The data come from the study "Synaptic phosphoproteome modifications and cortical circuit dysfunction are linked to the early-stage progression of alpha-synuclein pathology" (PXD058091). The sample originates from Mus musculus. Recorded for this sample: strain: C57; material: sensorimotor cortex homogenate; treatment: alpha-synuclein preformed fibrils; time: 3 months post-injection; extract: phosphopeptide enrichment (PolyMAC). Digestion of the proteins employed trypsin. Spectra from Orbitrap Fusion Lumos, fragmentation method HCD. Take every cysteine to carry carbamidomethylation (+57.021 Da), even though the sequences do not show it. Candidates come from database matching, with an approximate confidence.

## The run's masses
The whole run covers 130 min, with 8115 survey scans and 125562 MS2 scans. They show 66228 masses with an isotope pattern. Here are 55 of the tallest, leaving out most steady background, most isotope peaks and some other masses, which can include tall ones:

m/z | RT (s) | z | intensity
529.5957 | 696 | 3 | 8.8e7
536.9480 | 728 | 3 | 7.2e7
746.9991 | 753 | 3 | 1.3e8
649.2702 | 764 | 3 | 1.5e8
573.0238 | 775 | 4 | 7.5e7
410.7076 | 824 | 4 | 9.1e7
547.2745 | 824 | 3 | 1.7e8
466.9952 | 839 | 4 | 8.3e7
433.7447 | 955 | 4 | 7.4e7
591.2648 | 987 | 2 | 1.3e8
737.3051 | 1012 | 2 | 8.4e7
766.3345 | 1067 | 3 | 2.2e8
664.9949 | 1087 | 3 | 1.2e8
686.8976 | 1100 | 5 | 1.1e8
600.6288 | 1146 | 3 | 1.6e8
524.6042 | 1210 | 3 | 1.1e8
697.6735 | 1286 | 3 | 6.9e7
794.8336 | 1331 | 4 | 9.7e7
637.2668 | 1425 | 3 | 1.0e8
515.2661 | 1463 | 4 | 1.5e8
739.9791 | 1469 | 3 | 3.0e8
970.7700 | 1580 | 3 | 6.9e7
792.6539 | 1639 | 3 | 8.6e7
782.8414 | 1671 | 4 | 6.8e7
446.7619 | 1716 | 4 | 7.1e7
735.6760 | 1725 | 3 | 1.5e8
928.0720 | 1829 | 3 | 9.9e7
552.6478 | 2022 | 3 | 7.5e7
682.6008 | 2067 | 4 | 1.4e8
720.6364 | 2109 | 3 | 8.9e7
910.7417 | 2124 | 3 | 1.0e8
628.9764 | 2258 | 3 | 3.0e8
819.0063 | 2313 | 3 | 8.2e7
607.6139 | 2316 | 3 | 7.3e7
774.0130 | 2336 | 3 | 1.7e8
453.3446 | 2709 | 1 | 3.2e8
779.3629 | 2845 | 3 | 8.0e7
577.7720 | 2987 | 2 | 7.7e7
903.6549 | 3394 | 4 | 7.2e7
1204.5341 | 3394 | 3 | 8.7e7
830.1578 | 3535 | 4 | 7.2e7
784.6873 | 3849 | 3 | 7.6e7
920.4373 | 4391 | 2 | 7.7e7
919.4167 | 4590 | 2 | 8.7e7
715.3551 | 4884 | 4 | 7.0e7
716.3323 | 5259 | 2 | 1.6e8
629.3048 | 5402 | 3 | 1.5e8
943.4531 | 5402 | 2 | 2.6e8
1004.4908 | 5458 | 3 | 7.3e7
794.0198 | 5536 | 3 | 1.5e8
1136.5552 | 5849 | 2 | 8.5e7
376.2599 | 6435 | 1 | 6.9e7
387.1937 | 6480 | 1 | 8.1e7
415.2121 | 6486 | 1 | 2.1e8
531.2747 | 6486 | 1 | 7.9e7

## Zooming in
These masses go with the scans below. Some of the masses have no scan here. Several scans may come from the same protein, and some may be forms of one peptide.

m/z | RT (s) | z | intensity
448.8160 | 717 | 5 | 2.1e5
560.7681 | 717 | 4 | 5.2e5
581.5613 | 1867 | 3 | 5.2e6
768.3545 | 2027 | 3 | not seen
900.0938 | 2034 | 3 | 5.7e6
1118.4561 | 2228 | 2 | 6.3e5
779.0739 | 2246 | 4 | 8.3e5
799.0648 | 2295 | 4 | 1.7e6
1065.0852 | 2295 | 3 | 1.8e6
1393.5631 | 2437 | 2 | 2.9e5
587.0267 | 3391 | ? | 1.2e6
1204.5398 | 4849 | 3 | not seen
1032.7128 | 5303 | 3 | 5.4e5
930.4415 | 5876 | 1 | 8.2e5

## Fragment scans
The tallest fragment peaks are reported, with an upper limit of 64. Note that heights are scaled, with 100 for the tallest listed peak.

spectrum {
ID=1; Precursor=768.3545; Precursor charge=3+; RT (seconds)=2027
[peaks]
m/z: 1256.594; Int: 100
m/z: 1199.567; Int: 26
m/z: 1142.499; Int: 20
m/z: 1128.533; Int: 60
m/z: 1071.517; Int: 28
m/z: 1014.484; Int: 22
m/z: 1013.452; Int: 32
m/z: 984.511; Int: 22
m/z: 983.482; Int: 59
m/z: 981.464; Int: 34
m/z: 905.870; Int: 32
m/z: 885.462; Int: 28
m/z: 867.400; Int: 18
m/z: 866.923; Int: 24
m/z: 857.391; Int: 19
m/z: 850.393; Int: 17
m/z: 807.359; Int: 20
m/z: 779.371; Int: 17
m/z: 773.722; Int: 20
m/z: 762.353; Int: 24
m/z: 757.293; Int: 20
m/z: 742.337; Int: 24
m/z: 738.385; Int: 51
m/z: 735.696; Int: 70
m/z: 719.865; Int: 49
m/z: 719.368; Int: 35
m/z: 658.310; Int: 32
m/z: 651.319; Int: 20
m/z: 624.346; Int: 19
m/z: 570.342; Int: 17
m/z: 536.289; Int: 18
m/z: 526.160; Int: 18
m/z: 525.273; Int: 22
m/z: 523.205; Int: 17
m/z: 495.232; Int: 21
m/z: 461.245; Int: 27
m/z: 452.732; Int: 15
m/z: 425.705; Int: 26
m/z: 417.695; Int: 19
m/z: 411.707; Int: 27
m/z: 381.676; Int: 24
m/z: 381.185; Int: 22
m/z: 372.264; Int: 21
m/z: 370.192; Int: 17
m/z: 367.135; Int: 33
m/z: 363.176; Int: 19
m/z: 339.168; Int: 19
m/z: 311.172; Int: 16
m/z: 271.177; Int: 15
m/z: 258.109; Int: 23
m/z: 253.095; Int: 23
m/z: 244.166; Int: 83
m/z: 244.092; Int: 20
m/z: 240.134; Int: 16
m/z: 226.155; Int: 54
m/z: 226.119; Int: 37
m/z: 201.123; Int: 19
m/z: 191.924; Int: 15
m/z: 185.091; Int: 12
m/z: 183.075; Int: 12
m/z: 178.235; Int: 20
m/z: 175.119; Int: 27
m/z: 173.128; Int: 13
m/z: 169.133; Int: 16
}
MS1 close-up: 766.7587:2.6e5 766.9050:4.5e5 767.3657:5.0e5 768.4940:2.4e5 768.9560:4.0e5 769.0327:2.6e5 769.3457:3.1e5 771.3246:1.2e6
ID: PPSGS[Phospho]KDQAVGAGGEFGGHDKPK (prob. 60%) / PPS[Phospho]GSKDQAVGAGGEFGGHDKPK (prob. 40%)
From: Vesicular inhibitory amino acid transporter (Slc32a1, O35633)
What each peak is for the leading candidate:
mz,ion
226.155,y2-H2O
244.092,GGE internal
244.166,y2
311.172,a4
339.168,b4
367.135,GGHD internal
372.264,y3
381.185,HDK internal
425.705,b9-H3PO4 2+
536.289,b6-H3PO4
624.346,y5
651.319,b7-H3PO4
735.696,parent-H3PO4 3+
738.385,y7
762.353,parent-H2O 3+
779.371,b8-H3PO4
850.393,b9-H3PO4
885.462,y8
981.464,b21-H3PO4 2+
1014.484,y9
1071.517,y10
1128.533,y11
1199.567,y12
1256.594,y13

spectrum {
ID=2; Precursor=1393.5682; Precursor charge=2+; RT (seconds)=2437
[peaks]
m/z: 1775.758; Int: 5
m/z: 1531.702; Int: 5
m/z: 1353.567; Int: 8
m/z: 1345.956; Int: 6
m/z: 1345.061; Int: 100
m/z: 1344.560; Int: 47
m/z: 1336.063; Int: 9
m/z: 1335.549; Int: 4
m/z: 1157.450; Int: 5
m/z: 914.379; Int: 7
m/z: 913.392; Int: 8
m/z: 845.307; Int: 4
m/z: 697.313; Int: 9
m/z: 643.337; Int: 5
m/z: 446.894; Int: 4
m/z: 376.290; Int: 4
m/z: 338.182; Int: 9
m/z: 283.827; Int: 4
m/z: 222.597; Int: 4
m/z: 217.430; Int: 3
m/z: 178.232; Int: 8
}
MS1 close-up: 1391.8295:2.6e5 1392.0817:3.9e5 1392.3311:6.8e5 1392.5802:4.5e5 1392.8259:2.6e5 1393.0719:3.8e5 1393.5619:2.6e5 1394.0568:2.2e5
ID: GLMAGGRPEGQYS[Phospho]EDEDTDTEEYR picked at isotope +1 (prob. 40%) / GLMAGGRPEGQY[Phospho]SEDEDTDTEEYR picked at isotope +1 (prob. 15%)
From: Chaperone Ric-8A (Ric8a, Q3TIR3), if the peptide is right
What each peak is for the leading candidate:
mz,ion
338.182,y2
643.337,b7
697.313,y5
913.392,y7
1157.450,y9

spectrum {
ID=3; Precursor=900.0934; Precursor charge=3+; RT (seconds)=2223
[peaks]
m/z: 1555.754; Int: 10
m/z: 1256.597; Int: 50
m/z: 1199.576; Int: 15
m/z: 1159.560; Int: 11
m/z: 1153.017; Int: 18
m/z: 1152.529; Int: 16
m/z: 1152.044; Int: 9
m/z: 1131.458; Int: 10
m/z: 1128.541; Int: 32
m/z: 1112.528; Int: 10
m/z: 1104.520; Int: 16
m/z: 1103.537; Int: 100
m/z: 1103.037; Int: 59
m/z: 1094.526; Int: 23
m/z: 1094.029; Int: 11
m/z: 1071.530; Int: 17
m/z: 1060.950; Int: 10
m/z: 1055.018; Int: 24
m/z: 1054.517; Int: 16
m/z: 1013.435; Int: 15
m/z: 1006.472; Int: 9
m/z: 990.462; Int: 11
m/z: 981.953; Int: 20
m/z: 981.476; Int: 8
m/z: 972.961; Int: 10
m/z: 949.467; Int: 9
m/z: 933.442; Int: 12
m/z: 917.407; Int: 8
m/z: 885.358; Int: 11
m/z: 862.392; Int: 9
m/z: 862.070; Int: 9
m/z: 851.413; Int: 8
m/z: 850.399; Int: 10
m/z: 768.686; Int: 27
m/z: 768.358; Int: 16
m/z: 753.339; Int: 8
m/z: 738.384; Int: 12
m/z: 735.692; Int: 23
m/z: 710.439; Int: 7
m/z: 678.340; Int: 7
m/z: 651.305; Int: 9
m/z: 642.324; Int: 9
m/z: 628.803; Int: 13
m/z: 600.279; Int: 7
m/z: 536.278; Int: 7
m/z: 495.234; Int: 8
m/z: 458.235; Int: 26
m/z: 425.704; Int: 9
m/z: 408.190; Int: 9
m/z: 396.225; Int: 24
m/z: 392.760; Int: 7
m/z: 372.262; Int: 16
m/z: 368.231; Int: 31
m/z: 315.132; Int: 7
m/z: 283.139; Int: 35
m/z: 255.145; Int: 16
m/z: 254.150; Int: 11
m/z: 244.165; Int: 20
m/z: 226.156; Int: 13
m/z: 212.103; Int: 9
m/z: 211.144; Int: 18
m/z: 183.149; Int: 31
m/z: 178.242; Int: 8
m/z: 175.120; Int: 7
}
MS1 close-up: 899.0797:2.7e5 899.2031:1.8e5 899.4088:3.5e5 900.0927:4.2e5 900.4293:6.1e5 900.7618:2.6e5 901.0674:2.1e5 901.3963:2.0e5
ID: GGAPLPPS[Phospho]GSKDQAVGAGGEFGGHDKPK (prob. 45%) / GGAPLPPSGS[Phospho]KDQAVGAGGEFGGHDKPK (prob. 45%)
From: Vesicular inhibitory amino acid transporter (Slc32a1, O35633)
What each peak is for the leading candidate:
mz,ion
226.156,y2-H2O
244.165,y2
255.145,a4
283.139,b4
315.132,DQA internal
368.231,a5
372.262,y3
396.225,b5
628.803,y13 2+
678.340,y14 2+
738.384,y7
1054.517,y22-H3PO4 2+
1055.018,y22-H3PO4 2+ 13C
1071.530,y10
1103.037,y23-H3PO4 2+
1103.537,y23-H3PO4 2+ 13C
1128.541,y11
1152.044,y23 2+
1159.560,y24-H3PO4 2+
1199.576,y12
1256.597,y13

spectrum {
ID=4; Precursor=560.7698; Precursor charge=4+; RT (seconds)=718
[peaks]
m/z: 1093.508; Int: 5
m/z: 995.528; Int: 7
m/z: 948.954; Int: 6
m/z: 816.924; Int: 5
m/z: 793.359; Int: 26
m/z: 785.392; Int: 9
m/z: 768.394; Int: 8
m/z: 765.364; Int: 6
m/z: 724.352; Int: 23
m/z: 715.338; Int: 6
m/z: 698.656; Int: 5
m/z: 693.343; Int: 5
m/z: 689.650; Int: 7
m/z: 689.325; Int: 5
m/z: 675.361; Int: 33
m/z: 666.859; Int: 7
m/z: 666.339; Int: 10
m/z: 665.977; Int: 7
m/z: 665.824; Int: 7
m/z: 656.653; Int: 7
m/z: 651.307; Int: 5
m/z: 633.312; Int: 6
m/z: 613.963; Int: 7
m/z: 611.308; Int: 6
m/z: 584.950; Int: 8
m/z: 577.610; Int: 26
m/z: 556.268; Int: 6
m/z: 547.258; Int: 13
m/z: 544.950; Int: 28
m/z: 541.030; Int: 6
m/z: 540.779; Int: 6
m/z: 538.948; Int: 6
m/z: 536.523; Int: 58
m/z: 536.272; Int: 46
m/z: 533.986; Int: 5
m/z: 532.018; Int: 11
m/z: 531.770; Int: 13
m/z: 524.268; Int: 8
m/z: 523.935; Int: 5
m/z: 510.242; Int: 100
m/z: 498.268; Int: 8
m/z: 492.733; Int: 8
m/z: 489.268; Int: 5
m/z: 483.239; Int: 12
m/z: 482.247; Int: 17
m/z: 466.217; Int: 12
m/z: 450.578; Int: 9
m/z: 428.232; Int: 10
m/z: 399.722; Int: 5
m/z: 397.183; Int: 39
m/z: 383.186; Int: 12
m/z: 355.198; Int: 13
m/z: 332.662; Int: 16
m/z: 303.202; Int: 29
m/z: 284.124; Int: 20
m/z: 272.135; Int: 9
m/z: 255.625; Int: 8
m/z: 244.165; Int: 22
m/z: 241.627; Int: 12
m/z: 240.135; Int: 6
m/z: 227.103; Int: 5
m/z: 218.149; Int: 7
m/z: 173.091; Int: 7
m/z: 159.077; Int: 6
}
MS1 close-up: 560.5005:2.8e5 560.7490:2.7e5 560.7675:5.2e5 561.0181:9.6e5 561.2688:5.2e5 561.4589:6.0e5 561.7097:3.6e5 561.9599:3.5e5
ID: RDTHPGEPEKPPRS[Phospho]SAN[Deamidated]GVK (prob. 45%)
From: Myelin expression factor 2 (Myef2, Q8C854), if the peptide is right
What each peak is:
mz,ion
159.077,SA internal
227.103,EP internal
255.625,b4 2+
272.135,b2
284.124,PGE internal
303.202,y3
332.662,b6 2+
355.198,PEK internal
383.186,b10 3+
397.183,b7 2+
482.247,a4
483.239,y13 3+
489.268,y5
498.268,y10-H3PO4 2+
510.242,b4
536.272,parent-H3PO4 4+
536.523,parent-H3PO4 4+ 13C
547.258,y10 2+
556.268,parent-H2O 4+
577.610,y16 3+
611.308,y11 2+
675.361,y13-H3PO4 2+
698.656,b19 3+
715.338,y13-H2O 2+
724.352,y13 2+
765.364,a7
768.394,y15-H3PO4 2+
793.359,b7
816.924,y16-H3PO4 2+
948.954,b18-H3PO4 2+
995.528,y10-H3PO4
1093.508,y10

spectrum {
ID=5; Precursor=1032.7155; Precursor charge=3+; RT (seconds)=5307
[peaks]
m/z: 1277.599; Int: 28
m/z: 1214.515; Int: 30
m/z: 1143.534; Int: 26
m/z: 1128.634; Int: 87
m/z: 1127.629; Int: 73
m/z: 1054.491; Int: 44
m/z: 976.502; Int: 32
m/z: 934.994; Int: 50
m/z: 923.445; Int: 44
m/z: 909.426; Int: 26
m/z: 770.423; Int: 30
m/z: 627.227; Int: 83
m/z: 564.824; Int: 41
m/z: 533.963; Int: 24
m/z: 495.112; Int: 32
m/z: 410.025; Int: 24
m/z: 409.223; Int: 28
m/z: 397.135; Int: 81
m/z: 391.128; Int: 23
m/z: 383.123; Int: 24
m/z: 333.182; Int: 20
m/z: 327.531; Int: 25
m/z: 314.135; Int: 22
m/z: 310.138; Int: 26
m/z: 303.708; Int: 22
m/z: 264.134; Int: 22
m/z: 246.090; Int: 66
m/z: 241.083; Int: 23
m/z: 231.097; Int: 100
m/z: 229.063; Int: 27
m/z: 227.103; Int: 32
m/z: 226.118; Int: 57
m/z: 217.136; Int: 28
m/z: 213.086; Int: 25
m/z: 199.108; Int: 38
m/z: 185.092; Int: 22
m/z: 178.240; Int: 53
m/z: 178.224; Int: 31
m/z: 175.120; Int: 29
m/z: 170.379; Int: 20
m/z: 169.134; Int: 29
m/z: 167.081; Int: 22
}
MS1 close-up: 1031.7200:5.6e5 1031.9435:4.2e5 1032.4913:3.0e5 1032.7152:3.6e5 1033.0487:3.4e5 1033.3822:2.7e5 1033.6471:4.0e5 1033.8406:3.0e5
ID: GHLTSLQDAMCETMEGQLS[Phospho]SDPDS[Phospho]DPD (prob. 30%) / GHLTSLQDAMCETMEGQLSS[Phospho]DPDS[Phospho]DPD (prob. 15%) / GHLTSLQDAMCET[Phospho]MEGQLSSDPDS[Phospho]DPD (prob. 10%)
From: Chaperone Ric-8A (Ric8a, Q3TIR3), if the peptide is right
What each peak is for the leading candidate:
mz,ion
213.086,y2-H2O
231.097,y2
391.128,CET internal
409.223,b4
495.112,y4-H2O
627.227,y6-H3PO4
923.445,b9
1054.491,b10
1214.515,b11

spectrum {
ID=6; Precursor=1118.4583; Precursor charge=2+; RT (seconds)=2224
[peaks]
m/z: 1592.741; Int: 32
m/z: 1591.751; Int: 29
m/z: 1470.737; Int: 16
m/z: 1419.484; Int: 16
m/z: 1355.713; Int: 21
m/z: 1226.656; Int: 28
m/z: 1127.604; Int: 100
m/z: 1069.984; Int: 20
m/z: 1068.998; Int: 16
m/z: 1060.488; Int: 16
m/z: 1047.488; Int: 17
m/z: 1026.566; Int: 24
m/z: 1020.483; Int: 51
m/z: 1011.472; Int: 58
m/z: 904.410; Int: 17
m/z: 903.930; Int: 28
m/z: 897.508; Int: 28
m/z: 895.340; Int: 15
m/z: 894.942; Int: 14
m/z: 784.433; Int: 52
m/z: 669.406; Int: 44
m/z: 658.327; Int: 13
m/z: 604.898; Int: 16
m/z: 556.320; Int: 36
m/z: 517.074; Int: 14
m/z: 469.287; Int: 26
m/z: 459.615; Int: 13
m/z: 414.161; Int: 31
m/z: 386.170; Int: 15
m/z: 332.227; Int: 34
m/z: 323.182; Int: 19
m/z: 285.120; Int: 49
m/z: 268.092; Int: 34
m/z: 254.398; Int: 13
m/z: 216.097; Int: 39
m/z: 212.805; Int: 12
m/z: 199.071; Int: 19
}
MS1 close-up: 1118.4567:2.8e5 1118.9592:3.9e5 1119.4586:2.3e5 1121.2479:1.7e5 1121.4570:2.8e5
ID: SQS[Phospho]ESS[Phospho]DEVTELDLSHGKK (prob. 55%) / SQS[Phospho]ES[Phospho]SDEVTELDLSHGKK (prob. 30%) / SQSES[Phospho]S[Phospho]DEVTELDLSHGKK (prob. 15%)
From: C2 domain-containing protein 5 (C2cd5, Q7TPS5)
What each peak is for the leading candidate:
mz,ion
199.071,b2-NH3
216.097,b2
285.120,b3-H3PO4
323.182,HGK internal
332.227,y3
414.161,b4-H3PO4
469.287,y4
556.320,y5
669.406,y6
784.433,y7
897.508,y8
1026.566,y9
1127.604,y10
1226.656,y11
1355.713,y12
1470.737,y13

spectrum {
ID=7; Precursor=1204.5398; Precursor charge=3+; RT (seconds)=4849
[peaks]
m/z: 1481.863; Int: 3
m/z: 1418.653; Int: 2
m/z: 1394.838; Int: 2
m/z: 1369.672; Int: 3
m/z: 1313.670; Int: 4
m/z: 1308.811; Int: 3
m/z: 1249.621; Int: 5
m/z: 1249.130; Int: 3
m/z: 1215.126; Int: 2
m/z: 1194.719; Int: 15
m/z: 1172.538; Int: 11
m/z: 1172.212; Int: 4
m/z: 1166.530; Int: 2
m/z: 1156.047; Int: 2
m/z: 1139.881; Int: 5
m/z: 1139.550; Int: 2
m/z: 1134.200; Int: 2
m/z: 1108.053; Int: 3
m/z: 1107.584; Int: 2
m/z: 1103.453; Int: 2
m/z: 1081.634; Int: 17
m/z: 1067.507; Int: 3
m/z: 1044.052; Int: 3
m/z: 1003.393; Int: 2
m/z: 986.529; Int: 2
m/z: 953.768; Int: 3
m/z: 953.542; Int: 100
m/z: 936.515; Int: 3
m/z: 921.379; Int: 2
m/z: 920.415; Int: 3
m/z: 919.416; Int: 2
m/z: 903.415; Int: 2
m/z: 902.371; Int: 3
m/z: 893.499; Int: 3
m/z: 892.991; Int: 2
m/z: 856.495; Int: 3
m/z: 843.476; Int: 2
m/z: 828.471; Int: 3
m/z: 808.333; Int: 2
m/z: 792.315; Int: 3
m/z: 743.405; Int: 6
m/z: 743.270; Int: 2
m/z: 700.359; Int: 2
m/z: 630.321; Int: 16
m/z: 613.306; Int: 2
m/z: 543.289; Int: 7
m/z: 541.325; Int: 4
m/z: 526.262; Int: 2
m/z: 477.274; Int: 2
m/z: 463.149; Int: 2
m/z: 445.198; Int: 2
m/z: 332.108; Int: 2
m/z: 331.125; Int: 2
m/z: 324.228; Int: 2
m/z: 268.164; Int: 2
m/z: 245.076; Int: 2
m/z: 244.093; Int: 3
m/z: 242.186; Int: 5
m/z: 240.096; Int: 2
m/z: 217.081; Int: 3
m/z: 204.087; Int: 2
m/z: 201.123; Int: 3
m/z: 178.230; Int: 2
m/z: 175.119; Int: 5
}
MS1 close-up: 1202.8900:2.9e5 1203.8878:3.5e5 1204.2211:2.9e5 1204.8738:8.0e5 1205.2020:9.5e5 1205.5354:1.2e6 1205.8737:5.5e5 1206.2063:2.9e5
ID: ISENYS[Phospho]DKS[Phospho]DVENADESSSSILKPLISPAAER (prob. 60%) / IS[Phospho]ENYSDKS[Phospho]DVENADESSSSILKPLISPAAER (prob. 20%) / ISENY[Phospho]SDKS[Phospho]DVENADESSSSILKPLISPAAER (prob. 5%)
From: Electrogenic sodium bicarbonate cotransporter 1 (Slc4a4, O88343)
What each peak is for the leading candidate:
mz,ion
175.119,y1
201.123,b2
217.081,SE internal
242.186,LK internal
244.093,EN internal
245.076,DE internal
324.228,PLI internal
331.125,SEN internal
332.108,DES internal
477.274,y9 2+
526.262,y5-NH3
541.325,y10 2+
543.289,y5
630.321,y6
743.405,y7
828.471,y16 2+
856.495,y8
892.991,y17 2+
893.499,y17 2+ 13C
919.416,b8-H3PO4
936.515,y9-NH3
953.542,y9
1081.634,y10
1194.719,y11
1249.130,y24-H3PO4 2+
1249.621,y24-H3PO4 2+ 13C
1394.838,y13
1481.863,y14

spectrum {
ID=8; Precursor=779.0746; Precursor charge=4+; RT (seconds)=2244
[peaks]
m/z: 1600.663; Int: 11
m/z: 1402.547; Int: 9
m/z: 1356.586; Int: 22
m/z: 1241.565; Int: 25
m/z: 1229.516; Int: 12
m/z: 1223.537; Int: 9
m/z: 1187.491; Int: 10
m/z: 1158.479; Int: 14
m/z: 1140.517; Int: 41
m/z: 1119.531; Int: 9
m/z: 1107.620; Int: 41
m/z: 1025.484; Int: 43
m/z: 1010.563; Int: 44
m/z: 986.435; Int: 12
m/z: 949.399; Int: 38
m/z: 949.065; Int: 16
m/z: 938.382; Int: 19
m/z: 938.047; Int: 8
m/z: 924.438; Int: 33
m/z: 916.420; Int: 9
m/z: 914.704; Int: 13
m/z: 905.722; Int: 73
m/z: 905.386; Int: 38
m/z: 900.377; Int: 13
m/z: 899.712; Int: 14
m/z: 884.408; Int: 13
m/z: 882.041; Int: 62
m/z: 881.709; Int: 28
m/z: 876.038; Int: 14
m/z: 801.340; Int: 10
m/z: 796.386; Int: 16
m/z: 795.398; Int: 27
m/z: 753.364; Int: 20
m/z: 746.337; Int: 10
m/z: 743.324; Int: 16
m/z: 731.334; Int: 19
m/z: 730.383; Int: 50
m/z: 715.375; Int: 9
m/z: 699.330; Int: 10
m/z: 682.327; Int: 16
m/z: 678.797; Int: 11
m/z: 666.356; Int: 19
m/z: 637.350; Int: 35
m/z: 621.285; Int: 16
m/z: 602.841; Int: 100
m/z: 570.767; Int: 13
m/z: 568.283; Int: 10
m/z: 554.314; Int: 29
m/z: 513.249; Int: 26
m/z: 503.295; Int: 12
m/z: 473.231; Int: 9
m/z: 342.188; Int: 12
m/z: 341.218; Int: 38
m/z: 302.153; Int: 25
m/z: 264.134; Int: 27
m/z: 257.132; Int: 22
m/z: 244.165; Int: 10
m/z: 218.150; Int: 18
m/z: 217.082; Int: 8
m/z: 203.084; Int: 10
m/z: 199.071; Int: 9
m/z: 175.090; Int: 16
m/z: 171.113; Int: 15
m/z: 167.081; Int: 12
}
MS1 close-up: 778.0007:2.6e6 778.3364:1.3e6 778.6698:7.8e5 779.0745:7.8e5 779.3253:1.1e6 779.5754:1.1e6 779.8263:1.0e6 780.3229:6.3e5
ID: GLMAGGRPEGQYS[Phospho]EDEDTDTEEYREAK (prob. 50%) / GLMAGGRPEGQY[Phospho]SEDEDTDTEEYREAK (prob. 45%)
From: Chaperone Ric-8A (Ric8a, Q3TIR3)
What each peak is for the leading candidate:
mz,ion
171.113,b2
218.150,y2
302.153,b3
342.188,AGGR internal
503.295,y4
513.249,y8 2+
570.767,y9 2+
621.285,y10 2+
666.356,y5
678.797,y11 2+
743.324,y12 2+
795.398,y6
924.438,y7
938.047,y24 3+
938.382,y24 3+ 13C
1025.484,y8
1140.517,y9
1241.565,y10
1356.586,y11
1600.663,y13

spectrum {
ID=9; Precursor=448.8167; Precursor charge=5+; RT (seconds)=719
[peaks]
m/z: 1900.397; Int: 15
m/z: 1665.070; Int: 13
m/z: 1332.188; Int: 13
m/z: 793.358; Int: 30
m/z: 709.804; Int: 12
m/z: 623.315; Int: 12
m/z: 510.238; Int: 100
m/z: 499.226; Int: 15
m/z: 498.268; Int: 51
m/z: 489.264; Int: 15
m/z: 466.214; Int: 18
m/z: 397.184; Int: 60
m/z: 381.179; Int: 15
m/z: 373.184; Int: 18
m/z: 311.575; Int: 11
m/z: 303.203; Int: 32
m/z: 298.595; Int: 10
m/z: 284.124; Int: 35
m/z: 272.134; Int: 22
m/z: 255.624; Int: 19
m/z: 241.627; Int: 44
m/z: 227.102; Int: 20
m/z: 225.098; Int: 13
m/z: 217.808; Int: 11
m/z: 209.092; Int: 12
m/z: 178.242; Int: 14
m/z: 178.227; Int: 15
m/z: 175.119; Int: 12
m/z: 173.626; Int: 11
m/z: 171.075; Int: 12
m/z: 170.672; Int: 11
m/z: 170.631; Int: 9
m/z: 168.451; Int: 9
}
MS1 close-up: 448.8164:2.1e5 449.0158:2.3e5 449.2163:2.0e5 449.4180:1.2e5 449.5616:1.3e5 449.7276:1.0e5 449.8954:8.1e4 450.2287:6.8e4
ID: RDTHPGEPEKPPRS[Phospho]SAN[Deamidated]GVK (prob. 80%)
From: Myelin expression factor 2 (Myef2, Q8C854), if the peptide is right
What each peak is:
mz,ion
209.092,EP-H2O internal
227.102,EP internal
255.624,b4 2+
272.134,b2
284.124,PGE internal
303.203,y3
373.184,b3
381.179,PGEP internal
397.184,b7 2+
489.264,y5
498.268,y10-H3PO4 2+
510.238,b4
793.358,b7

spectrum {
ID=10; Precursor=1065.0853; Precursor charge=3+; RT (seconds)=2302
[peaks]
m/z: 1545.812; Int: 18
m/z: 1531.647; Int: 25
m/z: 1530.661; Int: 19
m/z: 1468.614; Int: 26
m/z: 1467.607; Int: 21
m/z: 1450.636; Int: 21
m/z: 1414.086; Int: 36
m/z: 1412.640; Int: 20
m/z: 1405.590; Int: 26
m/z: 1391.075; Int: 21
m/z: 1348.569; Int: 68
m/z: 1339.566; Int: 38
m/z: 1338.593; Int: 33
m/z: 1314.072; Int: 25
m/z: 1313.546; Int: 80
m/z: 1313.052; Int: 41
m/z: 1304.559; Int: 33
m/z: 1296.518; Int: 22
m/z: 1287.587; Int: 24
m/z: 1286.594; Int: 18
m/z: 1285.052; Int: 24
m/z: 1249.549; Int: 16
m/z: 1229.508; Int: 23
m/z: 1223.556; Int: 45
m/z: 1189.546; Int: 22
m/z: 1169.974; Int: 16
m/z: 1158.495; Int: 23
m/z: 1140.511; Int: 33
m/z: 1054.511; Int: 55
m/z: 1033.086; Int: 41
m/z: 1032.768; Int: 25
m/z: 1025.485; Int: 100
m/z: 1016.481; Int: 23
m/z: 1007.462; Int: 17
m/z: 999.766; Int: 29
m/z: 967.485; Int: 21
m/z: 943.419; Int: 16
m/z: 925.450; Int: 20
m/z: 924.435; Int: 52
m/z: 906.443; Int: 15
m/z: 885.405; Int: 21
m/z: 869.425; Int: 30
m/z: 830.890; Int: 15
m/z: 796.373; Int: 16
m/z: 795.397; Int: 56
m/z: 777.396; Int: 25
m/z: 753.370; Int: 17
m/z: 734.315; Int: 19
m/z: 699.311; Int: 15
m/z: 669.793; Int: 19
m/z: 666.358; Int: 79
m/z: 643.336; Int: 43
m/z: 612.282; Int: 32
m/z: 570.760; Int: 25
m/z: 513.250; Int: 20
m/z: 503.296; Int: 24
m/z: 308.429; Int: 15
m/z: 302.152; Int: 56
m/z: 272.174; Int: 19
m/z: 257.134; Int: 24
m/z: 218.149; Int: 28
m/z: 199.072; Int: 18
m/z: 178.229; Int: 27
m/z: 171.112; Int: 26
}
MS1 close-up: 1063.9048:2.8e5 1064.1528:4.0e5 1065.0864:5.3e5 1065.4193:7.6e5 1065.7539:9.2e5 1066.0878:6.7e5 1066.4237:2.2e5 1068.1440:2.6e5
ID: GLMAGGRPEGQYS[Phospho]EDEDT[Phospho]DTEEYREAK (prob. 98%)
From: Chaperone Ric-8A (Ric8a, Q3TIR3)
What each peak is:
mz,ion
171.112,b2
218.149,y2
302.152,b3
503.296,y4
513.250,y8 2+
570.760,y9 2+
612.282,y10-H3PO4 2+
643.336,b7
666.358,y5
669.793,y11-H3PO4 2+
734.315,y12-H3PO4 2+
777.396,y6-H2O
795.397,y6
869.425,b9
906.443,y7-H2O
924.435,y7
1007.462,y8-H2O
1025.485,y8
1054.511,b11
1140.511,y9
1223.556,y10-H3PO4
1286.594,b13-H3PO4
1287.587,b13-H3PO4 13C
1338.593,y11-H3PO4
1467.607,y12-H3PO4
1468.614,y12-H3PO4 13C
1530.661,b15-H3PO4

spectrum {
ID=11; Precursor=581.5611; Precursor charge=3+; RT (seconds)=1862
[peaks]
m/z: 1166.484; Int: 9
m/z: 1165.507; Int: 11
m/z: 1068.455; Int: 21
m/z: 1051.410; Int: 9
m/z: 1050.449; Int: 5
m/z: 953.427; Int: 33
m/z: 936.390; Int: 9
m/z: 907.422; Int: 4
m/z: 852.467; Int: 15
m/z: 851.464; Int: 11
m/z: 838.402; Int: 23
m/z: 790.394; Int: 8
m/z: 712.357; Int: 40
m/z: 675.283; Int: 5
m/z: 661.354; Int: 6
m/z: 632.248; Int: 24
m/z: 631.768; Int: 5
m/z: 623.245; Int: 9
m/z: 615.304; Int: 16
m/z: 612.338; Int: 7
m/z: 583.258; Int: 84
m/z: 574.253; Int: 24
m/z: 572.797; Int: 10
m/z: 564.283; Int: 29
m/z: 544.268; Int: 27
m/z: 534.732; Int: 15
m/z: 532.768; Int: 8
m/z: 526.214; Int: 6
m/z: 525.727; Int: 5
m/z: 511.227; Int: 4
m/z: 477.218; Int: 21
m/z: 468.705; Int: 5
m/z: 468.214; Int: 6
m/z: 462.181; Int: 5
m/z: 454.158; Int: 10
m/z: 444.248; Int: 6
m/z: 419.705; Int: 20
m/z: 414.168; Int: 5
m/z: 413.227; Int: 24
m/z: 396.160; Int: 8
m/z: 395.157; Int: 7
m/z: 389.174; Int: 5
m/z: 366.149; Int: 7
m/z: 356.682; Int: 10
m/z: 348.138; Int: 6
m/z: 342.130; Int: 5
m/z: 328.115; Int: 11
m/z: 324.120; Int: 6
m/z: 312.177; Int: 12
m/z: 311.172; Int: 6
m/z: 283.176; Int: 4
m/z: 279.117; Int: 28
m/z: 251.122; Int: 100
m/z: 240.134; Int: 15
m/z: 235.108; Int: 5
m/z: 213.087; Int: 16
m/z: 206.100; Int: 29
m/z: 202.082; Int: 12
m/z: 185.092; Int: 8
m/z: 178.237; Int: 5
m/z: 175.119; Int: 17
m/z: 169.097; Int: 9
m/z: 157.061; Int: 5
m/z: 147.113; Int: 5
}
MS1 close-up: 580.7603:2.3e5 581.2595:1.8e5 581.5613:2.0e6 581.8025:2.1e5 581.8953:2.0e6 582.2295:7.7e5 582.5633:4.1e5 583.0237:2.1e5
ID: MFSNPDNGS[Phospho]PAMTHR picked at isotope +1 (prob. 55%) / MFS[Phospho]NPDN[Deamidated]GSPAMTHR (prob. 30%)
From: Electrogenic sodium bicarbonate cotransporter 1 (Slc4a4, O88343)
What each peak is for the leading candidate:
mz,ion
175.119,y1
251.122,a2
279.117,b2
312.177,y2
348.138,b3-H2O
356.682,y6 2+
366.149,b3
413.227,y3
419.705,y8-H3PO4 2+
462.181,b4-H2O
544.268,y4
615.304,y5
623.245,y11-NH3 2+
712.357,y6
838.402,y8-H3PO4

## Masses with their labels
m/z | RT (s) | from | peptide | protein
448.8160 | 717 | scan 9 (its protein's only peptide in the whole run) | RDTHPGEPEKPPRS[Phospho]SAN[Deamidated]GVK (uncertain) | Myef2, if the peptide is right (rests on one peptide)
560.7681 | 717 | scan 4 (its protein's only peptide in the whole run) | RDTHPGEPEKPPRS[Phospho]SAN[Deamidated]GVK (only a guess) | Myef2, if the peptide is right (rests on one peptide)
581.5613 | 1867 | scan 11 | MFSNPDNGS[Phospho]PAMTHR picked at isotope +1 (modification uncertain) | Slc4a4
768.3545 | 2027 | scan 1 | PPSGS[Phospho]KDQAVGAGGEFGGHDKPK (site uncertain) | Slc32a1
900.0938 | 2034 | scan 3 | GGAPLPPS[Phospho]GSKDQAVGAGGEFGGHDKPK (site uncertain) | Slc32a1
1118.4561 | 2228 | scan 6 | SQS[Phospho]ESS[Phospho]DEVTELDLSHGKK (site uncertain) | C2cd5
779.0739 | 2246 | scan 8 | GLMAGGRPEGQYS[Phospho]EDEDTDTEEYREAK (site uncertain) | Ric8a
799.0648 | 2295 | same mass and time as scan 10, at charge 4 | GLMAGGRPEGQYS[Phospho]EDEDT[Phospho]DTEEYREAK | Ric8a
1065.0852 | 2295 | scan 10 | GLMAGGRPEGQYS[Phospho]EDEDT[Phospho]DTEEYREAK | Ric8a
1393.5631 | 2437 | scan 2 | GLMAGGRPEGQYS[Phospho]EDEDTDTEEYR picked at isotope +1 (only a guess) | Ric8a, if the peptide is right
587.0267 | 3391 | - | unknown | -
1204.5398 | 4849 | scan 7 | ISENYS[Phospho]DKS[Phospho]DVENADESSSSILKPLISPAAER (site uncertain) | Slc4a4
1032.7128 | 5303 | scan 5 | GHLTSLQDAMCETMEGQLS[Phospho]SDPDS[Phospho]DPD (only a guess) | Ric8a, if the peptide is right
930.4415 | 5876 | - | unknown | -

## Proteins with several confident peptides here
- Scans 1 and 3: 2 peptides of Vesicular inhibitory amino acid transporter (Slc32a1, O35633). These scans cover residues 88-115 of its 525 residues.
- Scans 7 and 11: 2 peptides of Electrogenic sodium bicarbonate cotransporter 1 (Slc4a4, O88343). These scans cover residues 60-91 and 237-251 of its 1079 residues.